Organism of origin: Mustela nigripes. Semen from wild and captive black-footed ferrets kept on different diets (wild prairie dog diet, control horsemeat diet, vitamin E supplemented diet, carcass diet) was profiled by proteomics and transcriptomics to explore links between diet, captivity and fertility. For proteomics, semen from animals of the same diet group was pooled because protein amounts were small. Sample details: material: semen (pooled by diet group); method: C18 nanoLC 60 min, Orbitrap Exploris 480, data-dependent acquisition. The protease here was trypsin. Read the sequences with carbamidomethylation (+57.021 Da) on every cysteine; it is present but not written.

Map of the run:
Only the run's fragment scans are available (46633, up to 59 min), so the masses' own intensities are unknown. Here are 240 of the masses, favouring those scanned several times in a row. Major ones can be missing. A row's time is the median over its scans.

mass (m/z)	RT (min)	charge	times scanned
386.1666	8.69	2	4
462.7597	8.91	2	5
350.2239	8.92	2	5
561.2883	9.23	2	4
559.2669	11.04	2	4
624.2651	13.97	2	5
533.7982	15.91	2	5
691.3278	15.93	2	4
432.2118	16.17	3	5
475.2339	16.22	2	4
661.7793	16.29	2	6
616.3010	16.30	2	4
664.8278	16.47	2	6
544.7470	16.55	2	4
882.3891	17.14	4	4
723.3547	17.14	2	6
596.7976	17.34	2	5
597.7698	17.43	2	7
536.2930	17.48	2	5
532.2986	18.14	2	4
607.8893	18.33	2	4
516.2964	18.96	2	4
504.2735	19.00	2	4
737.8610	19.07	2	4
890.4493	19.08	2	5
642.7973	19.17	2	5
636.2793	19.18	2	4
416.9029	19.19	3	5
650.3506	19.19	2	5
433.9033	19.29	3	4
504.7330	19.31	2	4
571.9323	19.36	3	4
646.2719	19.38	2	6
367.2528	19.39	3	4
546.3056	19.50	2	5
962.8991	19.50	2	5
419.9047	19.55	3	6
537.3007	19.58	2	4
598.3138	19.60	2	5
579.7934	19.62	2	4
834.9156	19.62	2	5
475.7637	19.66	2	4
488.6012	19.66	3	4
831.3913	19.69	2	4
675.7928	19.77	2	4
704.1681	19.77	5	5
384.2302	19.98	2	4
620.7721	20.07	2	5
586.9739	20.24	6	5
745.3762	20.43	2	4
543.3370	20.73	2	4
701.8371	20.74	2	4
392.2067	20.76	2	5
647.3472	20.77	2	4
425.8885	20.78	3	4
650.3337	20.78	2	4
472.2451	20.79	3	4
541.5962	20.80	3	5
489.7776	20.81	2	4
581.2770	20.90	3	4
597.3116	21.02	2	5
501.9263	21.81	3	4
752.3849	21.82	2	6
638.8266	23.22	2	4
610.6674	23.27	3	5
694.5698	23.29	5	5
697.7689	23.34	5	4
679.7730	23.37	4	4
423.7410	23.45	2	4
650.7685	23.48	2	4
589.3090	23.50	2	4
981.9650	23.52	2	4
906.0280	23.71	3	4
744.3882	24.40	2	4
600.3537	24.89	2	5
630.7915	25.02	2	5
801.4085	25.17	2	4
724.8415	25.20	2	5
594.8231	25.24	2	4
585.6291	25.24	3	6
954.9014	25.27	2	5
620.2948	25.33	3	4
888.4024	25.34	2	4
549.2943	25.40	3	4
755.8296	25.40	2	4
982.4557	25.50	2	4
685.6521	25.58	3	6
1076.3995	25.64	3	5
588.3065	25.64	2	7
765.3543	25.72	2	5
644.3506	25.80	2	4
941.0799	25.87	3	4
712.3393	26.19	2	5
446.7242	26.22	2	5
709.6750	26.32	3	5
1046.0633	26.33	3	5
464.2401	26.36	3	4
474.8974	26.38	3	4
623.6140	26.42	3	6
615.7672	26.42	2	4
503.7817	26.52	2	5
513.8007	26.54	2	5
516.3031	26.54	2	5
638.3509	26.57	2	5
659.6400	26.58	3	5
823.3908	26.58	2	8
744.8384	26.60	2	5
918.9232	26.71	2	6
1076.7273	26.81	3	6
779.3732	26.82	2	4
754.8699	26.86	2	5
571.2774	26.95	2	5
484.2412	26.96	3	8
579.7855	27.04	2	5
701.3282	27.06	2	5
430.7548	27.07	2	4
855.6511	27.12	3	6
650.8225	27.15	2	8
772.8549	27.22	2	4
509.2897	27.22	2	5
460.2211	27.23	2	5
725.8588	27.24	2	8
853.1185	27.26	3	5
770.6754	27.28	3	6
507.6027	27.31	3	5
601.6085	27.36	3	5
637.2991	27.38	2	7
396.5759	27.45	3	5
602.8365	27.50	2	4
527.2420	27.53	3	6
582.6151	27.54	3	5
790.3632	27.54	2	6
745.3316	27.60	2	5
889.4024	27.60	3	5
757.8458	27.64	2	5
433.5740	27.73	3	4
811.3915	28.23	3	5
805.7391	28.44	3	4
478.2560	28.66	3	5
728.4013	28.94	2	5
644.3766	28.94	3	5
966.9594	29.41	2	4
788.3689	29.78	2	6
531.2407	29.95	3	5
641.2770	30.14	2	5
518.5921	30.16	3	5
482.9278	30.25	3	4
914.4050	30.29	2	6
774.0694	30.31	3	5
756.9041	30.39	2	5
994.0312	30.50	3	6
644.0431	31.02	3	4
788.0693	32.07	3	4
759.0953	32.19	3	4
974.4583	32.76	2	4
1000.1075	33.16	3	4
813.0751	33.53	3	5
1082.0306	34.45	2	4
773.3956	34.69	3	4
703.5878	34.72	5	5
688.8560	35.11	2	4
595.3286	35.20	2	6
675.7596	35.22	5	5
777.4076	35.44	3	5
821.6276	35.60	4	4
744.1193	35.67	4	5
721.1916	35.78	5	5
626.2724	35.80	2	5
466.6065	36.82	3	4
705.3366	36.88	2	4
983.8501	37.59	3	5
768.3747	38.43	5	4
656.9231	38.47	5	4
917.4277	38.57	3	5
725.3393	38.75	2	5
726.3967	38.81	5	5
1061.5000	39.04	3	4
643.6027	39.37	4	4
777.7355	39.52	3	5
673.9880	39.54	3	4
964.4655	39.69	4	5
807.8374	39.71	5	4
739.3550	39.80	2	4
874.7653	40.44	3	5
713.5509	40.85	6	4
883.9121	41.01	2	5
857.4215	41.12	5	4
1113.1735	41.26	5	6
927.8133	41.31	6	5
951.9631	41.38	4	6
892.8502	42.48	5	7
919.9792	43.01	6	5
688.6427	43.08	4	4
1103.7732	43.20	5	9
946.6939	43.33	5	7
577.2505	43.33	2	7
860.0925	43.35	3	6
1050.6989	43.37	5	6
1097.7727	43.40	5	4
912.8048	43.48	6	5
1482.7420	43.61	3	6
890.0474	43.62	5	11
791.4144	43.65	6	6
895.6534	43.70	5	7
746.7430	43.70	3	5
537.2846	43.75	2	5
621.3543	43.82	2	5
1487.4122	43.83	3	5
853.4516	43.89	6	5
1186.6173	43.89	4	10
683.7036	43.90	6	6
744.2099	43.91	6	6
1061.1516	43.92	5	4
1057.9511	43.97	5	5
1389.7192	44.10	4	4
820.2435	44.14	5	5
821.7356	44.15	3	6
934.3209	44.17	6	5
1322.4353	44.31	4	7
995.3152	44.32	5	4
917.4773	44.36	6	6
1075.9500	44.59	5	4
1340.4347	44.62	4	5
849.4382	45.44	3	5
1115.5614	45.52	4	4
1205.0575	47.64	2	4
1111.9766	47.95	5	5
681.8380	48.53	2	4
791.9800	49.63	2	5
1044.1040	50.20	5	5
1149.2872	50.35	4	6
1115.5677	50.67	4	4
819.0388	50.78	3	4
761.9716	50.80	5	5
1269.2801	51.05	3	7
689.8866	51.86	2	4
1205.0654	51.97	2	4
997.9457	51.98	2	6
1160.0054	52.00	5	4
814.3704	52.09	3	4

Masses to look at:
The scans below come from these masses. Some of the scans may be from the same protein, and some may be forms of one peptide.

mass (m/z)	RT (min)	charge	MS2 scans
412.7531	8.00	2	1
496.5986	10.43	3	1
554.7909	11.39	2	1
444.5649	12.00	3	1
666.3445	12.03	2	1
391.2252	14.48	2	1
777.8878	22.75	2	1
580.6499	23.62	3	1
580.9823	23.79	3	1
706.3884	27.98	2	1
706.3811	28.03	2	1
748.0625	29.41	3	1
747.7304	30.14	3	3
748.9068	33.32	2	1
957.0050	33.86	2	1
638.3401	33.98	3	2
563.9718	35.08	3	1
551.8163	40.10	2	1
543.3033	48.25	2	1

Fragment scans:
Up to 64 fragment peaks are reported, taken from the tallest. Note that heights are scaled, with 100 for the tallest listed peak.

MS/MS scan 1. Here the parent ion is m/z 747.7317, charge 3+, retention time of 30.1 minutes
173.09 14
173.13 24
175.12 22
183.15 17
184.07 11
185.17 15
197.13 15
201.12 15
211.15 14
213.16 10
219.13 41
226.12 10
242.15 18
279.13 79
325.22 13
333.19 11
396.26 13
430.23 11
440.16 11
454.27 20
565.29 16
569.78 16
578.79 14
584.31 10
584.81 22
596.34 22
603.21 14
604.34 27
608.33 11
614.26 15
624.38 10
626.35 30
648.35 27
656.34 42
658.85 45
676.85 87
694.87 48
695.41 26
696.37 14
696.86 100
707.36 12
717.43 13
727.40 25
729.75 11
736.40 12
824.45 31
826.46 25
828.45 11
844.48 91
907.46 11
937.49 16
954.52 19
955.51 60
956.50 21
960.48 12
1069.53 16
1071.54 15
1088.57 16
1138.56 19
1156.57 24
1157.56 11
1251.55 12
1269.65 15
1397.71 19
Top candidate: AEKGPIVEMNSIQPVKETATV 0.90
From: Solute carrier family 2, facilitated glucose transporter member 3 (SLC2A3, M3YZ73, Mustela putorius)
Peaks accounted for:
173.09 14 a2
173.13 24 n/a
175.12 22 n/a
183.15 17 n/a
184.07 11 n/a
185.17 15 n/a
197.13 15 n/a
201.12 15 y2-H2O
211.15 14 n/a
213.16 10 n/a
219.13 41 y2
226.12 10 n/a
242.15 18 n/a
279.13 79 n/a
325.22 13 PVK internal
333.19 11 n/a
396.26 13 KGPI internal
430.23 11 KETA internal
440.16 11 n/a
454.27 20 PVKE internal
565.29 16 n/a
569.78 16 b11-H2O 2+
578.79 14 b11 2+
584.31 10 n/a
584.81 22 n/a
596.34 22 b6
603.21 14 n/a
604.34 27 n/a
608.33 11 n/a
614.26 15 n/a
624.38 10 n/a
626.35 30 PVKETA internal
648.35 27 y6
656.34 42 n/a
658.85 45 n/a
676.85 87 n/a
694.87 48 n/a
695.41 26 b7
696.37 14 n/a
696.86 100 n/a
707.36 12 n/a
717.43 13 n/a
727.40 25 n/a
729.75 11 n/a
736.40 12 n/a
824.45 31 b8
826.46 25 y8-H2O
828.45 11 n/a
844.48 91 y8
907.46 11 n/a
937.49 16 b9-H2O
954.52 19 y9-H2O
955.51 60 y9-NH3
956.50 21 n/a
960.48 12 n/a
1069.53 16 b10
1071.54 15 n/a
1088.57 16 n/a
1138.56 19 b11-H2O
1156.57 24 b11
1157.56 11 n/a
1251.55 12 n/a
1269.65 15 b12
1397.71 19 b13

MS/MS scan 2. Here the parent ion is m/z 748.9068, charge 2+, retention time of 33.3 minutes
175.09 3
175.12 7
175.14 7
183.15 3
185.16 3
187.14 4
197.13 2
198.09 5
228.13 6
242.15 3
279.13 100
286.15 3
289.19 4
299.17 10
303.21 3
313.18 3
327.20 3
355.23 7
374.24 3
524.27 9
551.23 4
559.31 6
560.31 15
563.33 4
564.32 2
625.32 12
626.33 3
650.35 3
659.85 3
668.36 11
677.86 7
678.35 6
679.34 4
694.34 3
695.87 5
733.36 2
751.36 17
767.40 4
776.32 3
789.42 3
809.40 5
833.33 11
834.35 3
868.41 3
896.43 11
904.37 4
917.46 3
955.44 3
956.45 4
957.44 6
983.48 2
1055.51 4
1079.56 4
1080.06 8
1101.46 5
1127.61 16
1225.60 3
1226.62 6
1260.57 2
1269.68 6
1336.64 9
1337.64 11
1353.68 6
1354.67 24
Top candidate: VQAAPLQSAVDELR 0.90
From: Optic atrophy 3 protein isoform X3 (OPA3, A0A8U0N4W7, Mustela putorius)
Peaks accounted for:
175.09 3 n/a
175.12 7 y1
175.14 7 n/a
183.15 3 n/a
185.16 3 n/a
187.14 4 n/a
197.13 2 n/a
198.09 5 n/a
228.13 6 b2
242.15 3 n/a
279.13 100 n/a
286.15 3 n/a
289.19 4 n/a
299.17 10 b3
303.21 3 n/a
313.18 3 n/a
327.20 3 n/a
355.23 7 n/a
374.24 3 n/a
524.27 9 n/a
551.23 4 n/a
559.31 6 n/a
560.31 15 n/a
563.33 4 n/a
564.32 2 n/a
625.32 12 n/a
626.33 3 y12-H2O 2+
650.35 3 n/a
659.85 3 n/a
668.36 11 n/a
677.86 7 n/a
678.35 6 n/a
679.34 4 n/a
694.34 3 n/a
695.87 5 n/a
733.36 2 n/a
751.36 17 n/a
767.40 4 n/a
776.32 3 n/a
789.42 3 y7
809.40 5 n/a
833.33 11 n/a
834.35 3 n/a
868.41 3 n/a
896.43 11 n/a
904.37 4 n/a
917.46 3 y8
955.44 3 n/a
956.45 4 n/a
957.44 6 n/a
983.48 2 n/a
1055.51 4 n/a
1079.56 4 n/a
1080.06 8 n/a
1101.46 5 n/a
1127.61 16 y10
1225.60 3 n/a
1226.62 6 n/a
1260.57 2 n/a
1269.68 6 y12
1336.64 9 n/a
1337.64 11 n/a
1353.68 6 n/a
1354.67 24 n/a
Probably co-isolated: ERPELAASEGGSYSMDFLQR [z=3] - b2 286.15, y4 563.33, y5 678.35, b7 767.40, y6 809.40, y7 896.43, b9 983.48

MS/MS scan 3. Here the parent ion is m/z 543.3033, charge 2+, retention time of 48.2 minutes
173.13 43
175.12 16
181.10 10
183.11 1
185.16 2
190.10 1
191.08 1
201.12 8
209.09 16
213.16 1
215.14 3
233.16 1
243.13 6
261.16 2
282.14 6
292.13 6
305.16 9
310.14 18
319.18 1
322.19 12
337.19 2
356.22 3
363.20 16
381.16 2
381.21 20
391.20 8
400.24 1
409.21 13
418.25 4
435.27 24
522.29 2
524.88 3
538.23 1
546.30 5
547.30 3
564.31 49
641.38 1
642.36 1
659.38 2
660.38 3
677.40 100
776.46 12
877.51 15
Top candidate: [-17.0265]-QPTVLELFR 0.99
From: Solute carrier family 2, facilitated glucose transporter member 3 (SLC2A3, M3YZ73, Mustela putorius)
Peaks accounted for:
173.13 43 TV-CO internal
175.12 16 y1
181.10 10 a2
183.11 1 TV-H2O internal
185.16 2 VL-CO internal
190.10 1 n/a
191.08 1 b2-H2O
201.12 8 TV internal
209.09 16 b2
213.16 1 VL internal
215.14 3 LE-CO internal
233.16 1 LF-CO internal
243.13 6 LE internal
261.16 2 LF internal
282.14 6 a3
292.13 6 b3-H2O
305.16 9 y2-NH3
310.14 18 b3
319.18 1 n/a
322.19 12 y2
337.19 2 n/a
356.22 3 LEL internal
363.20 16 n/a
381.16 2 n/a
381.21 20 a4
391.20 8 b4-H2O
400.24 1 n/a
409.21 13 b4
418.25 4 y3-NH3
435.27 24 y3
522.29 2 b5
524.88 3 n/a
538.23 1 n/a
546.30 5 y4-H2O
547.30 3 n/a
564.31 49 y4
641.38 1 n/a
642.36 1 n/a
659.38 2 y5-H2O
660.38 3 y5-NH3
677.40 100 y5
776.46 12 y6
877.51 15 y7

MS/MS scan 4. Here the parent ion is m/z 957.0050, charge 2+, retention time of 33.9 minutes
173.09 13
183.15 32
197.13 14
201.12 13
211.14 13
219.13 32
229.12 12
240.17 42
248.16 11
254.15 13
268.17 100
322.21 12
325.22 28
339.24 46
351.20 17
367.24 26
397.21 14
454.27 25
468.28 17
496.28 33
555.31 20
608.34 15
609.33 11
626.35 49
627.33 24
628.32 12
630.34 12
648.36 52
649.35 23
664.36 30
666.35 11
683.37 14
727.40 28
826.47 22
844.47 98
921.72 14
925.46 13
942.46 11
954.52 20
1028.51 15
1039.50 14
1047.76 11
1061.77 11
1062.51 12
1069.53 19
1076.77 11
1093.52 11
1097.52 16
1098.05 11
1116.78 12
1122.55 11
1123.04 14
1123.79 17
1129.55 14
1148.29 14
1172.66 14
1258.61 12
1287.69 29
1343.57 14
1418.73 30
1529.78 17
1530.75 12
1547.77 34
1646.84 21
Compared with scan 1, this peptide measures about 328.18 Da lighter. Recurring here: that scan's y2, y6 and y8. Moved by the same mass: that scan's b6 to 268.17 (b3 here), b7 to 367.24 (b4 here), b8 to 496.28 (b5 here), b13 to 1069.53 (b10 here).
Top candidate: GPIVEMNSIQPVKETATV 0.90
From: Solute carrier family 2, facilitated glucose transporter member 3 (SLC2A3, M3YZ73, Mustela putorius)
Peaks accounted for:
173.09 13 n/a
183.15 32 n/a
197.13 14 n/a
201.12 13 y2-H2O
211.14 13 n/a
219.13 32 y2
229.12 12 n/a
240.17 42 a3
248.16 11 n/a
254.15 13 n/a
268.17 100 b3
322.21 12 n/a
325.22 28 PVK internal
339.24 46 a4
351.20 17 n/a
367.24 26 b4
397.21 14 n/a
454.27 25 PVKE internal
468.28 17 a5
496.28 33 b5
555.31 20 PVKET internal
608.34 15 n/a
609.33 11 n/a
626.35 49 PVKETA internal
627.33 24 n/a
628.32 12 n/a
630.34 12 y6-H2O
648.36 52 y6
649.35 23 n/a
664.36 30 n/a
666.35 11 n/a
683.37 14 n/a
727.40 28 n/a
826.47 22 y8-H2O
844.47 98 y8
921.72 14 n/a
925.46 13 n/a
942.46 11 n/a
954.52 20 y9-H2O
1028.51 15 n/a
1039.50 14 n/a
1047.76 11 n/a
1061.77 11 n/a
1062.51 12 n/a
1069.53 19 b10
1076.77 11 n/a
1093.52 11 n/a
1097.52 16 n/a
1098.05 11 n/a
1116.78 12 n/a
1122.55 11 n/a
1123.04 14 n/a
1123.79 17 n/a
1129.55 14 n/a
1148.29 14 n/a
1172.66 14 y11
1258.61 12 n/a
1287.69 29 n/a
1343.57 14 n/a
1418.73 30 n/a
1529.78 17 n/a
1530.75 12 n/a
1547.77 34 n/a
1646.84 21 n/a

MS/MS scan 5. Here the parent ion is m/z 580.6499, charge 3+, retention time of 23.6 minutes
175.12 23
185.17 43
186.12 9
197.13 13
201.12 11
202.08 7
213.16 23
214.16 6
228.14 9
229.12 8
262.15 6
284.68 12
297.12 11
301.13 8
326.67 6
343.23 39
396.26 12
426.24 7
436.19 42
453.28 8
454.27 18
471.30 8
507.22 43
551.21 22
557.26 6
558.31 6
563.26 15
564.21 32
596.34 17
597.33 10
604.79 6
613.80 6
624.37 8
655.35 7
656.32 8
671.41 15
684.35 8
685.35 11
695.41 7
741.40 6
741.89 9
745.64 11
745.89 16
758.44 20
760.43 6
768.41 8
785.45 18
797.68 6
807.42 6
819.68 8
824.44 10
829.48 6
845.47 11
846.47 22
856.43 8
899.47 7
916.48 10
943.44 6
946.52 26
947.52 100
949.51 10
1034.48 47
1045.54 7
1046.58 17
Compared with scan 1, the neutral mass is about 501.25 Da lighter. Shared peaks include scan 1's b6, b7 and b8. Shifted by that mass: that scan's y8 to 343.23 (y3 here).
Top candidate: AEKGPIVEMNSIQPVK 0.90
From: Solute carrier family 2, facilitated glucose transporter member 3 (SLC2A3, M3YZ73, Mustela putorius)
Peaks accounted for:
175.12 23 n/a
185.17 43 n/a
186.12 9 n/a
197.13 13 n/a
201.12 11 n/a
202.08 7 n/a
213.16 23 n/a
214.16 6 n/a
228.14 9 n/a
229.12 8 n/a
262.15 6 n/a
284.68 12 n/a
297.12 11 n/a
301.13 8 n/a
326.67 6 n/a
343.23 39 y3
396.26 12 n/a
426.24 7 n/a
436.19 42 n/a
453.28 8 y4-H2O
454.27 18 y4-NH3
471.30 8 y4
507.22 43 n/a
551.21 22 n/a
557.26 6 n/a
558.31 6 n/a
563.26 15 n/a
564.21 32 n/a
596.34 17 b6
597.33 10 n/a
604.79 6 n/a
613.80 6 n/a
624.37 8 n/a
655.35 7 n/a
656.32 8 n/a
671.41 15 y6
684.35 8 n/a
685.35 11 n/a
695.41 7 b7
741.40 6 n/a
741.89 9 n/a
745.64 11 n/a
745.89 16 n/a
758.44 20 n/a
760.43 6 n/a
768.41 8 n/a
785.45 18 y7
797.68 6 n/a
807.42 6 b8-NH3
819.68 8 n/a
824.44 10 b8
829.48 6 n/a
845.47 11 n/a
846.47 22 n/a
856.43 8 n/a
899.47 7 y8-NH3
916.48 10 y8
943.44 6 n/a
946.52 26 n/a
947.52 100 n/a
949.51 10 n/a
1034.48 47 n/a
1045.54 7 y9
1046.58 17 n/a

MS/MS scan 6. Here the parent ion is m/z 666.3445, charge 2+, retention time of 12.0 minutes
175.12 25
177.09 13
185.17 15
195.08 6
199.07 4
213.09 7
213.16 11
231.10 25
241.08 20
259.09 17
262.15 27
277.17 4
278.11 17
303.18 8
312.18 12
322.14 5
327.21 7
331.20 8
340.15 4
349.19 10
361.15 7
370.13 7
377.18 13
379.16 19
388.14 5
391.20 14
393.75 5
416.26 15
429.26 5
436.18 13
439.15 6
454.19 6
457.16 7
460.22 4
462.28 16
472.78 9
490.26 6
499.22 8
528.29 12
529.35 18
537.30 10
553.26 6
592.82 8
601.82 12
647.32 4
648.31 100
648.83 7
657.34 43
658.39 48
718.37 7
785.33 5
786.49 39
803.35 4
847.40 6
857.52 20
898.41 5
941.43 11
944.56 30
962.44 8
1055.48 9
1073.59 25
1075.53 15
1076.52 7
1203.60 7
Top candidate: EEESAKEILQR 0.99
From: Solute carrier family 2, facilitated glucose transporter member 3 (SLC2A3, M3YZ73, Mustela putorius)
Peaks accounted for:
175.12 25 y1
177.09 13 n/a
185.17 15 n/a
195.08 6 n/a
199.07 4 n/a
213.09 7 n/a
213.16 11 n/a
231.10 25 a2
241.08 20 b2-H2O
259.09 17 b2
262.15 27 n/a
277.17 4 n/a
278.11 17 n/a
303.18 8 y2
312.18 12 n/a
322.14 5 n/a
327.21 7 n/a
331.20 8 n/a
340.15 4 n/a
349.19 10 n/a
361.15 7 n/a
370.13 7 b3-H2O
377.18 13 n/a
379.16 19 n/a
388.14 5 b3
391.20 14 n/a
393.75 5 y6 2+
416.26 15 y3
429.26 5 y7 2+
436.18 13 n/a
439.15 6 n/a
454.19 6 n/a
457.16 7 b4-H2O
460.22 4 n/a
462.28 16 n/a
472.78 9 y8 2+
490.26 6 n/a
499.22 8 n/a
528.29 12 y9-H2O 2+
529.35 18 y4
537.30 10 y9 2+
553.26 6 n/a
592.82 8 y10-H2O 2+
601.82 12 y10 2+
647.32 4 n/a
648.31 100 n/a
648.83 7 n/a
657.34 43 prec-H2O 2+
658.39 48 y5
718.37 7 n/a
785.33 5 b7-H2O
786.49 39 y6
803.35 4 b7
847.40 6 n/a
857.52 20 y7
898.41 5 b8-H2O
941.43 11 n/a
944.56 30 y8
962.44 8 n/a
1055.48 9 n/a
1073.59 25 y9
1075.53 15 n/a
1076.52 7 n/a
1203.60 7 n/a

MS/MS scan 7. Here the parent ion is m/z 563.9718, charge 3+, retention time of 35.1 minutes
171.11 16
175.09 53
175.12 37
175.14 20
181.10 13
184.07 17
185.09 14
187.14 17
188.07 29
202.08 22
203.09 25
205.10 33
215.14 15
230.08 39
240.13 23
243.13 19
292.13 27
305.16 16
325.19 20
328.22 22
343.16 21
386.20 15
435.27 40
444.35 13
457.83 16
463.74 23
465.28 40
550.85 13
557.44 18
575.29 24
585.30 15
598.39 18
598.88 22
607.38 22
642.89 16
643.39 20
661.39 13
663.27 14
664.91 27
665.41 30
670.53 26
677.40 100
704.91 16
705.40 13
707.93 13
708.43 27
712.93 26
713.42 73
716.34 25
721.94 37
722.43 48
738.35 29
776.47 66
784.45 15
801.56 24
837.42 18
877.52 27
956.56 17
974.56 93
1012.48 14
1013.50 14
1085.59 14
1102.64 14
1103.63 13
Relative to scan 3, this peptide measures about 604.30 Da heavier. Shared peaks include that scan's y1, y3, y5, y6 and y7. Moved by the same mass: that scan's b4 to 1013.50 (b9 here).
Top candidate: MAQEKQPTVLELFR 0.99
From: Solute carrier family 2, facilitated glucose transporter member 3 (SLC2A3, M3YZ73, Mustela putorius)
Peaks accounted for:
171.11 16 n/a
175.09 53 a2
175.12 37 y1
175.14 20 n/a
181.10 13 n/a
184.07 17 n/a
185.09 14 n/a
187.14 17 n/a
188.07 29 n/a
202.08 22 n/a
203.09 25 b2
205.10 33 n/a
215.14 15 n/a
230.08 39 n/a
240.13 23 n/a
243.13 19 n/a
292.13 27 n/a
305.16 16 y2-NH3
325.19 20 n/a
328.22 22 n/a
343.16 21 n/a
386.20 15 QEK internal
435.27 40 y3
444.35 13 n/a
457.83 16 n/a
463.74 23 n/a
465.28 40 n/a
550.85 13 n/a
557.44 18 n/a
575.29 24 n/a
585.30 15 n/a
598.39 18 n/a
598.88 22 n/a
607.38 22 n/a
642.89 16 n/a
643.39 20 n/a
661.39 13 n/a
663.27 14 n/a
664.91 27 n/a
665.41 30 n/a
670.53 26 n/a
677.40 100 y5
704.91 16 n/a
705.40 13 n/a
707.93 13 n/a
708.43 27 n/a
712.93 26 n/a
713.42 73 n/a
716.34 25 b6
721.94 37 n/a
722.43 48 n/a
738.35 29 n/a
776.47 66 y6
784.45 15 n/a
801.56 24 n/a
837.42 18 n/a
877.52 27 y7
956.56 17 y8-H2O
974.56 93 y8
1012.48 14 n/a
1013.50 14 b9
1085.59 14 y9-NH3
1102.64 14 y9
1103.63 13 n/a

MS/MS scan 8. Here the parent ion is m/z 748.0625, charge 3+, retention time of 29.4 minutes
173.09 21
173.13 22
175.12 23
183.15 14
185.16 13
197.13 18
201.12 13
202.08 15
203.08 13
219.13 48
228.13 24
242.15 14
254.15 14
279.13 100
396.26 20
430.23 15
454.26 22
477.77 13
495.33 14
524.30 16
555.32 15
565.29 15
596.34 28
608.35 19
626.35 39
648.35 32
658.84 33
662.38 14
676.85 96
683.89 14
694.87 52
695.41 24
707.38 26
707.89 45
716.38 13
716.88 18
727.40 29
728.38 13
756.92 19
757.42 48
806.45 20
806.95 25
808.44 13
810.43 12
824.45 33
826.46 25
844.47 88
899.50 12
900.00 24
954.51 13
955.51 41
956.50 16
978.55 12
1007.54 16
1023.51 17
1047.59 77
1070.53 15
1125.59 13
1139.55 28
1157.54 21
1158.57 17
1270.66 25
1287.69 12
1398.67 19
Against scan 1, the neutral mass is about 0.99 Da heavier. The peaks in common include scan 1's b6, b7, b8, y2, y6 and y8. Moved by the same mass: scan 1's b10 to 1070.53, b11 to 1157.54.
Top candidate: AEKGPIVEMN[+0.9840]SIQPVKETATV 0.90
From: Solute carrier family 2, facilitated glucose transporter member 3 (SLC2A3, M3YZ73, Mustela putorius)
Peaks accounted for:
173.09 21 a2
173.13 22 n/a
175.12 23 n/a
183.15 14 n/a
185.16 13 n/a
197.13 18 n/a
201.12 13 y2-H2O
202.08 15 n/a
203.08 13 n/a
219.13 48 y2
228.13 24 n/a
242.15 14 n/a
254.15 14 n/a
279.13 100 n/a
396.26 20 KGPI internal
430.23 15 KETA internal
454.26 22 PVKE internal
477.77 13 y9-H2O 2+
495.33 14 n/a
524.30 16 n/a
555.32 15 PVKET internal
565.29 15 n/a
596.34 28 b6
608.35 19 n/a
626.35 39 PVKETA internal
648.35 32 y6
658.84 33 n/a
662.38 14 n/a
676.85 96 n/a
683.89 14 n/a
694.87 52 n/a
695.41 24 b7
707.38 26 n/a
707.89 45 n/a
716.38 13 n/a
716.88 18 n/a
727.40 29 n/a
728.38 13 n/a
756.92 19 n/a
757.42 48 n/a
806.45 20 b8-H2O
806.95 25 n/a
808.44 13 n/a
810.43 12 n/a
824.45 33 b8
826.46 25 y8-H2O
844.47 88 y8
899.50 12 n/a
900.00 24 n/a
954.51 13 y9-H2O
955.51 41 y9-NH3
956.50 16 n/a
978.55 12 n/a
1007.54 16 n/a
1023.51 17 n/a
1047.59 77 n/a
1070.53 15 b10
1125.59 13 n/a
1139.55 28 b11-H2O
1157.54 21 b11
1158.57 17 n/a
1270.66 25 y12-NH3
1287.69 12 y12
1398.67 19 b13

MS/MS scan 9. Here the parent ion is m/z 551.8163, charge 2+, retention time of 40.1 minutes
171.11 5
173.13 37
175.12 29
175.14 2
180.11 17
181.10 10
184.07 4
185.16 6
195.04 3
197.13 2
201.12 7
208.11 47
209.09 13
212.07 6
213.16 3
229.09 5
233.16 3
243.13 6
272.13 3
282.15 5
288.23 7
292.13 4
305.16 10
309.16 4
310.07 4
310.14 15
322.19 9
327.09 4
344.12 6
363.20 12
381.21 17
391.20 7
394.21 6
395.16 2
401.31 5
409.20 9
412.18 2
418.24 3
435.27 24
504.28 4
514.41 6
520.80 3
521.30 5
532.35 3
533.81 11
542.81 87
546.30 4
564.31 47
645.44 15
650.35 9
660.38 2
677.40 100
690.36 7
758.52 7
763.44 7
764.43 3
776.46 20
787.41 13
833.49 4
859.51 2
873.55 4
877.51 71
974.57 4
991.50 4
Against scan 3, this peptide measures about 17.03 Da heavier. The peaks in common include scan 3's y1, y2, y3, y4, y5, y6 and y7.
Top candidate: QPTVLELFR 0.99
From: Solute carrier family 2, facilitated glucose transporter member 3 (SLC2A3, M3YZ73, Mustela putorius)
Peaks accounted for:
171.11 5 n/a
173.13 37 TV-CO internal
175.12 29 y1
175.14 2 n/a
180.11 17 n/a
181.10 10 n/a
184.07 4 n/a
185.16 6 VL-CO internal
195.04 3 n/a
197.13 2 n/a
201.12 7 TV internal
208.11 47 b2-H2O
209.09 13 b2-NH3
212.07 6 n/a
213.16 3 VL internal
229.09 5 n/a
233.16 3 n/a
243.13 6 LE internal
272.13 3 n/a
282.15 5 n/a
288.23 7 n/a
292.13 4 n/a
305.16 10 y2-NH3
309.16 4 b3-H2O
310.07 4 n/a
310.14 15 b3-NH3
322.19 9 y2
327.09 4 n/a
344.12 6 n/a
363.20 12 n/a
381.21 17 n/a
391.20 7 n/a
394.21 6 n/a
395.16 2 n/a
401.31 5 n/a
409.20 9 b4-NH3
412.18 2 n/a
418.24 3 y3-NH3
435.27 24 y3
504.28 4 n/a
514.41 6 n/a
520.80 3 n/a
521.30 5 b5-H2O
532.35 3 n/a
533.81 11 n/a
542.81 87 prec-H2O 2+
546.30 4 y4-H2O
564.31 47 y4
645.44 15 n/a
650.35 9 b6-H2O
660.38 2 n/a
677.40 100 y5
690.36 7 n/a
758.52 7 n/a
763.44 7 b7-H2O
764.43 3 n/a
776.46 20 y6
787.41 13 n/a
833.49 4 n/a
859.51 2 n/a
873.55 4 n/a
877.51 71 y7
974.57 4 y8
991.50 4 n/a

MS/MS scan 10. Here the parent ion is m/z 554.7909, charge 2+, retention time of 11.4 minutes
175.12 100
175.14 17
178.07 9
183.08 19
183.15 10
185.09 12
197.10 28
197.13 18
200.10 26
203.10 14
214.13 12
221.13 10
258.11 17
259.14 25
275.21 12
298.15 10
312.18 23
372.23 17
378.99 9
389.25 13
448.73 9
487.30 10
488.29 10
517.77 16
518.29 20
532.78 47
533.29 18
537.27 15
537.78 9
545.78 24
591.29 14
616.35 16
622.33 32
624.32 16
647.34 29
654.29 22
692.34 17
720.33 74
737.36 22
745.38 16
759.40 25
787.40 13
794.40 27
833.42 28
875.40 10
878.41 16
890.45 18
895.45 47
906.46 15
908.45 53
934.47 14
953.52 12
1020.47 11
Top candidate: GRTFEEITR 0.99
From: Solute carrier family 2, facilitated glucose transporter member 3 (SLC2A3, M3YZ73, Mustela putorius)
Peaks accounted for:
175.12 100 y1
175.14 17 n/a
178.07 9 n/a
183.08 19 n/a
183.15 10 n/a
185.09 12 n/a
197.10 28 b2-NH3
197.13 18 n/a
200.10 26 n/a
203.10 14 n/a
214.13 12 b2
221.13 10 n/a
258.11 17 n/a
259.14 25 y2-NH3
275.21 12 n/a
298.15 10 b3-NH3
312.18 23 n/a
372.23 17 y3-NH3
378.99 9 n/a
389.25 13 y3
448.73 9 n/a
487.30 10 n/a
488.29 10 n/a
517.77 16 y8-NH3 2+
518.29 20 y4
532.78 47 n/a
533.29 18 n/a
537.27 15 n/a
537.78 9 n/a
545.78 24 prec-H2O 2+
591.29 14 b5
616.35 16 n/a
622.33 32 n/a
624.32 16 n/a
647.34 29 y5
654.29 22 n/a
692.34 17 a6
720.33 74 b6
737.36 22 n/a
745.38 16 n/a
759.40 25 n/a
787.40 13 n/a
794.40 27 y6
833.42 28 b7
875.40 10 n/a
878.41 16 y7-NH3
890.45 18 n/a
895.45 47 y7
906.46 15 n/a
908.45 53 n/a
934.47 14 b8
953.52 12 n/a
1020.47 11 n/a

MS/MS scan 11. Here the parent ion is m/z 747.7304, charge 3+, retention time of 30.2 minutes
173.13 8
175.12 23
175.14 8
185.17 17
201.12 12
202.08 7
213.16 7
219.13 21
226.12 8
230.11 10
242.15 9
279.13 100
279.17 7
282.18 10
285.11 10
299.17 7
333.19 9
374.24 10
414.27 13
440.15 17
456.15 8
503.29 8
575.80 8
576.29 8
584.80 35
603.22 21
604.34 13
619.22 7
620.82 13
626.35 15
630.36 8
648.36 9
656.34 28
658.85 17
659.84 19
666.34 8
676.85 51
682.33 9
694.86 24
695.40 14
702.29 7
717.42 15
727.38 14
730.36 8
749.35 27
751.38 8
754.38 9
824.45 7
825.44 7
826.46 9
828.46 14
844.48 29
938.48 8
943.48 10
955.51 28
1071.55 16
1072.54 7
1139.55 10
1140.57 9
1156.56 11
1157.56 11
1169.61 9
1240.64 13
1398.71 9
The same precursor as scan 1 and at about the same time. Shared peaks include that scan's b7, b8, b11, y2, y6 and y8.
Top candidate: AEKGPIVEMNSIQPVKETATV 0.90
From: Solute carrier family 2, facilitated glucose transporter member 3 (SLC2A3, M3YZ73, Mustela putorius)
Peaks accounted for:
173.13 8 n/a
175.12 23 n/a
175.14 8 n/a
185.17 17 n/a
201.12 12 y2-H2O
202.08 7 n/a
213.16 7 n/a
219.13 21 y2
226.12 8 n/a
230.11 10 n/a
242.15 9 n/a
279.13 100 n/a
279.17 7 n/a
282.18 10 n/a
285.11 10 n/a
299.17 7 n/a
333.19 9 n/a
374.24 10 n/a
414.27 13 n/a
440.15 17 n/a
456.15 8 n/a
503.29 8 n/a
575.80 8 n/a
576.29 8 n/a
584.80 35 n/a
603.22 21 n/a
604.34 13 n/a
619.22 7 n/a
620.82 13 n/a
626.35 15 n/a
630.36 8 n/a
648.36 9 y6
656.34 28 n/a
658.85 17 n/a
659.84 19 n/a
666.34 8 n/a
676.85 51 n/a
682.33 9 n/a
694.86 24 n/a
695.40 14 b7
702.29 7 n/a
717.42 15 n/a
727.38 14 n/a
730.36 8 n/a
749.35 27 n/a
751.38 8 n/a
754.38 9 n/a
824.45 7 b8
825.44 7 n/a
826.46 9 y8-H2O
828.46 14 n/a
844.48 29 y8
938.48 8 b9-NH3
943.48 10 n/a
955.51 28 n/a
1071.55 16 n/a
1072.54 7 n/a
1139.55 10 b11-NH3
1140.57 9 n/a
1156.56 11 b11
1157.56 11 b11 isotope
1169.61 9 n/a
1240.64 13 n/a
1398.71 9 n/a

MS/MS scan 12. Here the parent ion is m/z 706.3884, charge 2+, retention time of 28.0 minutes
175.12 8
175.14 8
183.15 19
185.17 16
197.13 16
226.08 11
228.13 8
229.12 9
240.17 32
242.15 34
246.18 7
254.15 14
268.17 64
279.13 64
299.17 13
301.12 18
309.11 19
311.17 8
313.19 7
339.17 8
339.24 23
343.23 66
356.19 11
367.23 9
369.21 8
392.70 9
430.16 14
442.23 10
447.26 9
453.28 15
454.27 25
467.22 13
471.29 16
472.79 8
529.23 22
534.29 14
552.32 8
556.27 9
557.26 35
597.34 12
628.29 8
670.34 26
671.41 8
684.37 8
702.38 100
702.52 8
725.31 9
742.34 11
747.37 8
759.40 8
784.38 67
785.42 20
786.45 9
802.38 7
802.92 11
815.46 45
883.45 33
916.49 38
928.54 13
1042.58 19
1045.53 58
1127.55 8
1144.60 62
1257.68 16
Relative to scan 5, the neutral mass is about 328.17 Da lighter. The peaks in common include scan 5's y3, y4, y6, y8 and y9.
Top candidate: GPIVEMNSIQPVK 0.90
From: Solute carrier family 2, facilitated glucose transporter member 3 (SLC2A3, M3YZ73, Mustela putorius)
Peaks accounted for:
175.12 8 n/a
175.14 8 n/a
183.15 19 n/a
185.17 16 n/a
197.13 16 n/a
226.08 11 n/a
228.13 8 n/a
229.12 9 n/a
240.17 32 a3
242.15 34 n/a
246.18 7 y2
254.15 14 n/a
268.17 64 b3
279.13 64 n/a
299.17 13 n/a
301.12 18 n/a
309.11 19 n/a
311.17 8 n/a
313.19 7 n/a
339.17 8 n/a
339.24 23 a4
343.23 66 y3
356.19 11 n/a
367.23 9 b4
369.21 8 n/a
392.70 9 n/a
430.16 14 n/a
442.23 10 n/a
447.26 9 n/a
453.28 15 y4-H2O
454.27 25 y4-NH3
467.22 13 n/a
471.29 16 y4
472.79 8 n/a
529.23 22 n/a
534.29 14 n/a
552.32 8 n/a
556.27 9 n/a
557.26 35 n/a
597.34 12 n/a
628.29 8 n/a
670.34 26 n/a
671.41 8 y6
684.37 8 n/a
702.38 100 n/a
702.52 8 n/a
725.31 9 n/a
742.34 11 n/a
747.37 8 n/a
759.40 8 n/a
784.38 67 n/a
785.42 20 n/a
786.45 9 n/a
802.38 7 n/a
802.92 11 n/a
815.46 45 n/a
883.45 33 n/a
916.49 38 y8
928.54 13 n/a
1042.58 19 n/a
1045.53 58 y9
1127.55 8 n/a
1144.60 62 y10
1257.68 16 y11

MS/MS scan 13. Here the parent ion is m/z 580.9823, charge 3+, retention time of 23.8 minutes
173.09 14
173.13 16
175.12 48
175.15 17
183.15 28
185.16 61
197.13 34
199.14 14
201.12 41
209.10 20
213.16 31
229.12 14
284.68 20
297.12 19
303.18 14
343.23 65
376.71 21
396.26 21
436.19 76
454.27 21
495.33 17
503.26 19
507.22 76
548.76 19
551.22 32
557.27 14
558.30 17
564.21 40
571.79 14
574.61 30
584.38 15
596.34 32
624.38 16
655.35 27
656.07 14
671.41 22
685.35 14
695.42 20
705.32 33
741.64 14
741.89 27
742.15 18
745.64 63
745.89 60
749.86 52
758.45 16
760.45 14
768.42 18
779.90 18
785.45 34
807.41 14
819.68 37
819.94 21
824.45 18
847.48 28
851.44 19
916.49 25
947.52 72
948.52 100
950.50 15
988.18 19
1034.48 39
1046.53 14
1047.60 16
Top candidate: AEKGPIVEMNSIQPVK via the M+1 peak 0.90
From: Solute carrier family 2, facilitated glucose transporter member 3 (SLC2A3, M3YZ73, Mustela putorius)
Peaks accounted for:
173.09 14 a2
173.13 16 n/a
175.12 48 n/a
175.15 17 n/a
183.15 28 n/a
185.16 61 n/a
197.13 34 n/a
199.14 14 n/a
201.12 41 n/a
209.10 20 n/a
213.16 31 n/a
229.12 14 n/a
284.68 20 n/a
297.12 19 n/a
303.18 14 n/a
343.23 65 y3
376.71 21 n/a
396.26 21 n/a
436.19 76 n/a
454.27 21 y4-NH3
495.33 17 n/a
503.26 19 n/a
507.22 76 n/a
548.76 19 n/a
551.22 32 n/a
557.27 14 n/a
558.30 17 n/a
564.21 40 n/a
571.79 14 n/a
574.61 30 n/a
584.38 15 y5
596.34 32 b6
624.38 16 n/a
655.35 27 n/a
656.07 14 n/a
671.41 22 y6
685.35 14 n/a
695.42 20 b7
705.32 33 n/a
741.64 14 n/a
741.89 27 n/a
742.15 18 n/a
745.64 63 n/a
745.89 60 n/a
749.86 52 n/a
758.45 16 n/a
760.45 14 n/a
768.42 18 y7-NH3
779.90 18 n/a
785.45 34 y7
807.41 14 b8-NH3
819.68 37 n/a
819.94 21 n/a
824.45 18 b8
847.48 28 n/a
851.44 19 n/a
916.49 25 y8
947.52 72 n/a
948.52 100 n/a
950.50 15 n/a
988.18 19 n/a
1034.48 39 n/a
1046.53 14 n/a
1047.60 16 n/a

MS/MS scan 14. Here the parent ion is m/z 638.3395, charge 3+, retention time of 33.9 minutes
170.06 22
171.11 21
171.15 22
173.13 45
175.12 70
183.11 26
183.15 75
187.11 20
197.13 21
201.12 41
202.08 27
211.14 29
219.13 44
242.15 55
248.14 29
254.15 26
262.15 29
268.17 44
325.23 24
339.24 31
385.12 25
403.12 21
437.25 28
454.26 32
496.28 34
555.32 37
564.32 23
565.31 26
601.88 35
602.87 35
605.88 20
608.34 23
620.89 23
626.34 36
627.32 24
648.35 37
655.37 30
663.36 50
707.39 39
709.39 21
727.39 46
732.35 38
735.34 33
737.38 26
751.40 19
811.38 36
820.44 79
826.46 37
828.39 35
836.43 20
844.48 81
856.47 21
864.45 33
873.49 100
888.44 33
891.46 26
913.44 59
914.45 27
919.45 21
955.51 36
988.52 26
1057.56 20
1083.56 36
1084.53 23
Same neutral mass as scan 4, at another charge and at about the same time. Shared peaks include that scan's b3, b5, y2, y6 and y8.
Top candidate: GPIVEMNSIQPVKETATV 0.90
From: Solute carrier family 2, facilitated glucose transporter member 3 (SLC2A3, M3YZ73, Mustela putorius)
Peaks accounted for:
170.06 22 n/a
171.11 21 n/a
171.15 22 n/a
173.13 45 n/a
175.12 70 n/a
183.11 26 n/a
183.15 75 n/a
187.11 20 n/a
197.13 21 n/a
201.12 41 y2-H2O
202.08 27 n/a
211.14 29 n/a
219.13 44 y2
242.15 55 n/a
248.14 29 n/a
254.15 26 n/a
262.15 29 n/a
268.17 44 b3
325.23 24 PVK internal
339.24 31 n/a
385.12 25 n/a
403.12 21 n/a
437.25 28 n/a
454.26 32 PVKE internal
496.28 34 b5
555.32 37 PVKET internal
564.32 23 n/a
565.31 26 n/a
601.88 35 n/a
602.87 35 n/a
605.88 20 n/a
608.34 23 n/a
620.89 23 n/a
626.34 36 n/a
627.32 24 b6
648.35 37 y6
655.37 30 n/a
663.36 50 n/a
707.39 39 n/a
709.39 21 n/a
727.39 46 n/a
732.35 38 n/a
735.34 33 n/a
737.38 26 n/a
751.40 19 n/a
811.38 36 n/a
820.44 79 n/a
826.46 37 y8-H2O
828.39 35 b8
836.43 20 n/a
844.48 81 y8
856.47 21 n/a
864.45 33 n/a
873.49 100 n/a
888.44 33 n/a
891.46 26 n/a
913.44 59 n/a
914.45 27 n/a
919.45 21 n/a
955.51 36 y9-NH3
988.52 26 n/a
1057.56 20 n/a
1083.56 36 n/a
1084.53 23 n/a

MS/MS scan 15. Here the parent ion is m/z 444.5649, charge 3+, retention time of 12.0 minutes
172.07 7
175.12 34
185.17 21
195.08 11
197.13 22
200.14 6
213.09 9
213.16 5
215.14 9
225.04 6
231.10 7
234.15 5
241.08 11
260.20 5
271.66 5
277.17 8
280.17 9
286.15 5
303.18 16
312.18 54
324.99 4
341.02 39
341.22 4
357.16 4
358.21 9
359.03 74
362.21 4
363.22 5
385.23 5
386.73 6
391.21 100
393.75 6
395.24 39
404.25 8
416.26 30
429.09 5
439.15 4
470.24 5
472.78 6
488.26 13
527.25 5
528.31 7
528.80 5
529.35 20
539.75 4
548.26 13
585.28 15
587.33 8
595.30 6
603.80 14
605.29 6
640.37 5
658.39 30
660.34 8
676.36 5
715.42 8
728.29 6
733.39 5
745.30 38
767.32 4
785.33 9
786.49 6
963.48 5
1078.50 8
The same neutral mass as scan 6, in a different charge state and at about the same time. Shared peaks include that scan's y1, y2, y3, y4, y5, y6, y6 2+ and y8 2+.
Top candidate: EEESAKEILQR 0.99
From: Solute carrier family 2, facilitated glucose transporter member 3 (SLC2A3, M3YZ73, Mustela putorius)
Peaks accounted for:
172.07 7 n/a
175.12 34 y1
185.17 21 n/a
195.08 11 n/a
197.13 22 n/a
200.14 6 n/a
213.09 9 n/a
213.16 5 n/a
215.14 9 n/a
225.04 6 n/a
231.10 7 a2
234.15 5 n/a
241.08 11 b2-H2O
260.20 5 n/a
271.66 5 n/a
277.17 8 n/a
280.17 9 n/a
286.15 5 y2-NH3
303.18 16 y2
312.18 54 n/a
324.99 4 n/a
341.02 39 n/a
341.22 4 n/a
357.16 4 n/a
358.21 9 n/a
359.03 74 n/a
362.21 4 n/a
363.22 5 n/a
385.23 5 y6-NH3 2+
386.73 6 n/a
391.21 100 n/a
393.75 6 y6 2+
395.24 39 n/a
404.25 8 n/a
416.26 30 y3
429.09 5 n/a
439.15 4 n/a
470.24 5 n/a
472.78 6 y8 2+
488.26 13 n/a
527.25 5 n/a
528.31 7 n/a
528.80 5 n/a
529.35 20 y4
539.75 4 n/a
548.26 13 n/a
585.28 15 n/a
587.33 8 n/a
595.30 6 n/a
603.80 14 n/a
605.29 6 n/a
640.37 5 y5-H2O
658.39 30 y5
660.34 8 n/a
676.36 5 n/a
715.42 8 n/a
728.29 6 n/a
733.39 5 n/a
745.30 38 n/a
767.32 4 n/a
785.33 9 b7-H2O
786.49 6 y6
963.48 5 n/a
1078.50 8 n/a
Probably co-isolated: EIIVIKDTEKQDQSK [z=4] - y2 234.15, y3 362.21, y5 605.29, y6 733.39, y8 963.48, y9 1078.50

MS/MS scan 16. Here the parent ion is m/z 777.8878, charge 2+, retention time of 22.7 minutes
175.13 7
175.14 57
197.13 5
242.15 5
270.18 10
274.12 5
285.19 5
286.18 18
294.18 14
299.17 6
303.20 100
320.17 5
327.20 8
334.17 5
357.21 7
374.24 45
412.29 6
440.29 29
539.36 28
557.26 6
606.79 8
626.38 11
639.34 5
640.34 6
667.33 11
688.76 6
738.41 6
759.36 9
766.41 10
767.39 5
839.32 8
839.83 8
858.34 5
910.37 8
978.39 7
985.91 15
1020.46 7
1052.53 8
Top candidate: unknown

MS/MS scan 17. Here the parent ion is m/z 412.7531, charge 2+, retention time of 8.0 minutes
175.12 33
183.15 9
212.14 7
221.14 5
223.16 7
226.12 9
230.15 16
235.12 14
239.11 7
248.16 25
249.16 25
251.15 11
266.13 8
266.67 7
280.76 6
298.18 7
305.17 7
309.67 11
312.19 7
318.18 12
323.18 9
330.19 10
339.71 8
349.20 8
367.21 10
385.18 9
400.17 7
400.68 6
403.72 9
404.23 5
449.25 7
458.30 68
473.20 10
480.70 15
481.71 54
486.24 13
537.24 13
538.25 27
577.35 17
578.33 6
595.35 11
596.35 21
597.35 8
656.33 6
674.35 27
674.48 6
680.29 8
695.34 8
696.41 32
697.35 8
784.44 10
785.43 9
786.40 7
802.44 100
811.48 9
Top candidate: KTHPLTK 0.98
From: Cytochrome b (MT-CYB, Q76MX5, Mustela putorius)
Peaks accounted for:
175.12 33 n/a
183.15 9 n/a
212.14 7 b2-H2O
221.14 5 y4-NH3 2+
223.16 7 n/a
226.12 9 n/a
230.15 16 b2
235.12 14 n/a
239.11 7 n/a
248.16 25 y2
249.16 25 n/a
251.15 11 n/a
266.13 8 n/a
266.67 7 n/a
280.76 6 n/a
298.18 7 y5 2+
305.17 7 n/a
309.67 11 n/a
312.19 7 n/a
318.18 12 n/a
323.18 9 n/a
330.19 10 n/a
339.71 8 b6 2+
349.20 8 b3-H2O
367.21 10 b3
385.18 9 n/a
400.17 7 n/a
400.68 6 n/a
403.72 9 n/a
404.23 5 n/a
449.25 7 THPL internal
458.30 68 y4
473.20 10 n/a
480.70 15 n/a
481.71 54 n/a
486.24 13 n/a
537.24 13 n/a
538.25 27 n/a
577.35 17 b5
578.33 6 y5-NH3
595.35 11 y5
596.35 21 n/a
597.35 8 n/a
656.33 6 n/a
674.35 27 n/a
674.48 6 n/a
680.29 8 n/a
695.34 8 n/a
696.41 32 y6
697.35 8 n/a
784.44 10 n/a
785.43 9 n/a
786.40 7 n/a
802.44 100 n/a
811.48 9 n/a

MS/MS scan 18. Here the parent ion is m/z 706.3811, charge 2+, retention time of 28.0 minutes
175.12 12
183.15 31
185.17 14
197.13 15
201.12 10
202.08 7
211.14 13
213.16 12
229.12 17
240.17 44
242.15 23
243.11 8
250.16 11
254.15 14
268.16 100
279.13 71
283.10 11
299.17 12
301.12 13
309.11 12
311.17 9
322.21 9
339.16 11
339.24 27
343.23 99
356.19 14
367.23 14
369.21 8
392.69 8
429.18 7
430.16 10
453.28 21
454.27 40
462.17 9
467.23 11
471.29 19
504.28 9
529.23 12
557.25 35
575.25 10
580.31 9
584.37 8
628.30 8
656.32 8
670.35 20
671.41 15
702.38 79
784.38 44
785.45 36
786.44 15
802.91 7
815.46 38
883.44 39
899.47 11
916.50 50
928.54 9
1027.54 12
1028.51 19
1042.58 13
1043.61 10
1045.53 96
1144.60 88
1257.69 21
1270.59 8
Same precursor as scan 12 and at about the same time. The peaks in common include scan 12's b4, y3, y4, y6, y8, y9, y10 and y11.
Top candidate: GPIVEMNSIQPVK 0.99
From: Solute carrier family 2, facilitated glucose transporter member 3 (SLC2A3, M3YZ73, Mustela putorius)
Peaks accounted for:
175.12 12 n/a
183.15 31 PI-CO internal
185.17 14 IV-CO internal
197.13 15 PV internal
201.12 10 SI internal
202.08 7 NS internal
211.14 13 PI internal
213.16 12 IV internal
229.12 17 VE internal
240.17 44 a3
242.15 23 IQ internal
243.11 8 n/a
250.16 11 b3-H2O
254.15 14 n/a
268.16 100 b3
279.13 71 n/a
283.10 11 n/a
299.17 12 n/a
301.12 13 n/a
309.11 12 n/a
311.17 9 n/a
322.21 9 n/a
339.16 11 n/a
339.24 27 a4
343.23 99 y3
356.19 14 n/a
367.23 14 b4
369.21 8 n/a
392.69 8 n/a
429.18 7 n/a
430.16 10 n/a
453.28 21 y4-H2O
454.27 40 y4-NH3
462.17 9 n/a
467.23 11 n/a
471.29 19 y4
504.28 9 n/a
529.23 12 n/a
557.25 35 n/a
575.25 10 n/a
580.31 9 n/a
584.37 8 y5
628.30 8 n/a
656.32 8 n/a
670.35 20 n/a
671.41 15 y6
702.38 79 n/a
784.38 44 n/a
785.45 36 y7
786.44 15 n/a
802.91 7 n/a
815.46 38 n/a
883.44 39 n/a
899.47 11 y8-NH3
916.50 50 y8
928.54 9 n/a
1027.54 12 y9-H2O
1028.51 19 y9-NH3
1042.58 13 n/a
1043.61 10 n/a
1045.53 96 y9
1144.60 88 y10
1257.69 21 y11
1270.59 8 n/a

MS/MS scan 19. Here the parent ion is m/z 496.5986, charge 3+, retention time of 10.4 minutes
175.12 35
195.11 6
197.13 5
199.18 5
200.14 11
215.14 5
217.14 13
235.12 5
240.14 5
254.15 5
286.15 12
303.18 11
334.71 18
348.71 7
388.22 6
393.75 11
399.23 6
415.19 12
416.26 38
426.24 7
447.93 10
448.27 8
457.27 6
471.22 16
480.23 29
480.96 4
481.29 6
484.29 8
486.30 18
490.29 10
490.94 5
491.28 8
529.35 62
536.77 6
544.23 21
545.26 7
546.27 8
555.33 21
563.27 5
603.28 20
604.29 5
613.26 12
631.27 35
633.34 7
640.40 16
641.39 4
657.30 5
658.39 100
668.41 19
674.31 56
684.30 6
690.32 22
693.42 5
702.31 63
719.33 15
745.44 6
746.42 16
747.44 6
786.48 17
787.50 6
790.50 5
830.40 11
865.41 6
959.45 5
Against scan 6, this peptide measures about 156.10 Da heavier. Shared peaks include that scan's y1, y2, y3, y4, y5, y6 and y6 2+. Moved by the same mass: that scan's b2 to 415.19 (b3 here), b3 to 544.23 (b4 here), b7 to 959.45 (b8 here).
Top candidate: REEESAKEILQR 0.99
From: Solute carrier family 2, facilitated glucose transporter member 3 (SLC2A3, M3YZ73, Mustela putorius)
Peaks accounted for:
175.12 35 y1
195.11 6 n/a
197.13 5 n/a
199.18 5 n/a
200.14 11 AK internal
215.14 5 n/a
217.14 13 n/a
235.12 5 n/a
240.14 5 n/a
254.15 5 n/a
286.15 12 b2
303.18 11 y2
334.71 18 n/a
348.71 7 n/a
388.22 6 n/a
393.75 11 y6 2+
399.23 6 y3-NH3
415.19 12 b3
416.26 38 y3
426.24 7 n/a
447.93 10 n/a
448.27 8 n/a
457.27 6 n/a
471.22 16 b8-H2O 2+
480.23 29 b8 2+
480.96 4 n/a
481.29 6 n/a
484.29 8 n/a
486.30 18 n/a
490.29 10 n/a
490.94 5 n/a
491.28 8 n/a
529.35 62 y4
536.77 6 b9 2+
544.23 21 b4
545.26 7 n/a
546.27 8 n/a
555.33 21 n/a
563.27 5 n/a
603.28 20 a5
604.29 5 n/a
613.26 12 b5-H2O
631.27 35 b5
633.34 7 n/a
640.40 16 n/a
641.39 4 n/a
657.30 5 n/a
658.39 100 y5
668.41 19 n/a
674.31 56 a6
684.30 6 b6-H2O
690.32 22 n/a
693.42 5 n/a
702.31 63 b6
719.33 15 n/a
745.44 6 n/a
746.42 16 n/a
747.44 6 n/a
786.48 17 y6
787.50 6 n/a
790.50 5 n/a
830.40 11 b7
865.41 6 n/a
959.45 5 b8

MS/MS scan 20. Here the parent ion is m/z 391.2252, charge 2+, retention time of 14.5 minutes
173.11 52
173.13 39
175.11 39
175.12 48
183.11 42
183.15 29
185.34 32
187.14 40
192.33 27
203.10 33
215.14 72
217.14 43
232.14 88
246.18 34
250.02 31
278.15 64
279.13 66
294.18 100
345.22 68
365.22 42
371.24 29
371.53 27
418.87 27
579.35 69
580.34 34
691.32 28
Top candidate: no peptide assigned

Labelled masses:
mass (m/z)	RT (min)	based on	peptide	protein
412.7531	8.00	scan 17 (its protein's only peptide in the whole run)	KTHPLTK	MT-CYB (rests on one peptide)
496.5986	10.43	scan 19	REEESAKEILQR	SLC2A3
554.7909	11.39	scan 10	GRTFEEITR	SLC2A3
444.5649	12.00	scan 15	EEESAKEILQR	SLC2A3
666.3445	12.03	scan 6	EEESAKEILQR	SLC2A3
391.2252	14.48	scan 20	unknown	-
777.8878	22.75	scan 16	unknown	-
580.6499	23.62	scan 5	AEKGPIVEMNSIQPVK	SLC2A3
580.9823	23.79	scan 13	AEKGPIVEMNSIQPVK via the M+1 peak	SLC2A3
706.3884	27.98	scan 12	GPIVEMNSIQPVK	SLC2A3
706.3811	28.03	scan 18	GPIVEMNSIQPVK	SLC2A3
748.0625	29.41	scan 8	AEKGPIVEMN[+0.9840]SIQPVKETATV	SLC2A3
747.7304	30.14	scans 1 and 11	AEKGPIVEMNSIQPVKETATV	SLC2A3
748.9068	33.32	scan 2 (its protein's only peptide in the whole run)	VQAAPLQSAVDELR	OPA3 (rests on one peptide)
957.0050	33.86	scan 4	GPIVEMNSIQPVKETATV	SLC2A3
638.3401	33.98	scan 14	GPIVEMNSIQPVKETATV	SLC2A3
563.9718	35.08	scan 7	MAQEKQPTVLELFR	SLC2A3
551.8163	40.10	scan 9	QPTVLELFR	SLC2A3
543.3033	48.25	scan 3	[-17.0265]-QPTVLELFR	SLC2A3

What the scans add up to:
- Scans 1, 3, 4, 5, 6, 7, 8, 9, 10, 11, 12, 13, 14, 15, 18 and 19: 9 peptides of Solute carrier family 2, facilitated glucose transporter member 3 (SLC2A3, M3YZ73, Mustela putorius). These scans cover residues 219-230, 251-264, 457-465 and 477-497 of its 497 residues.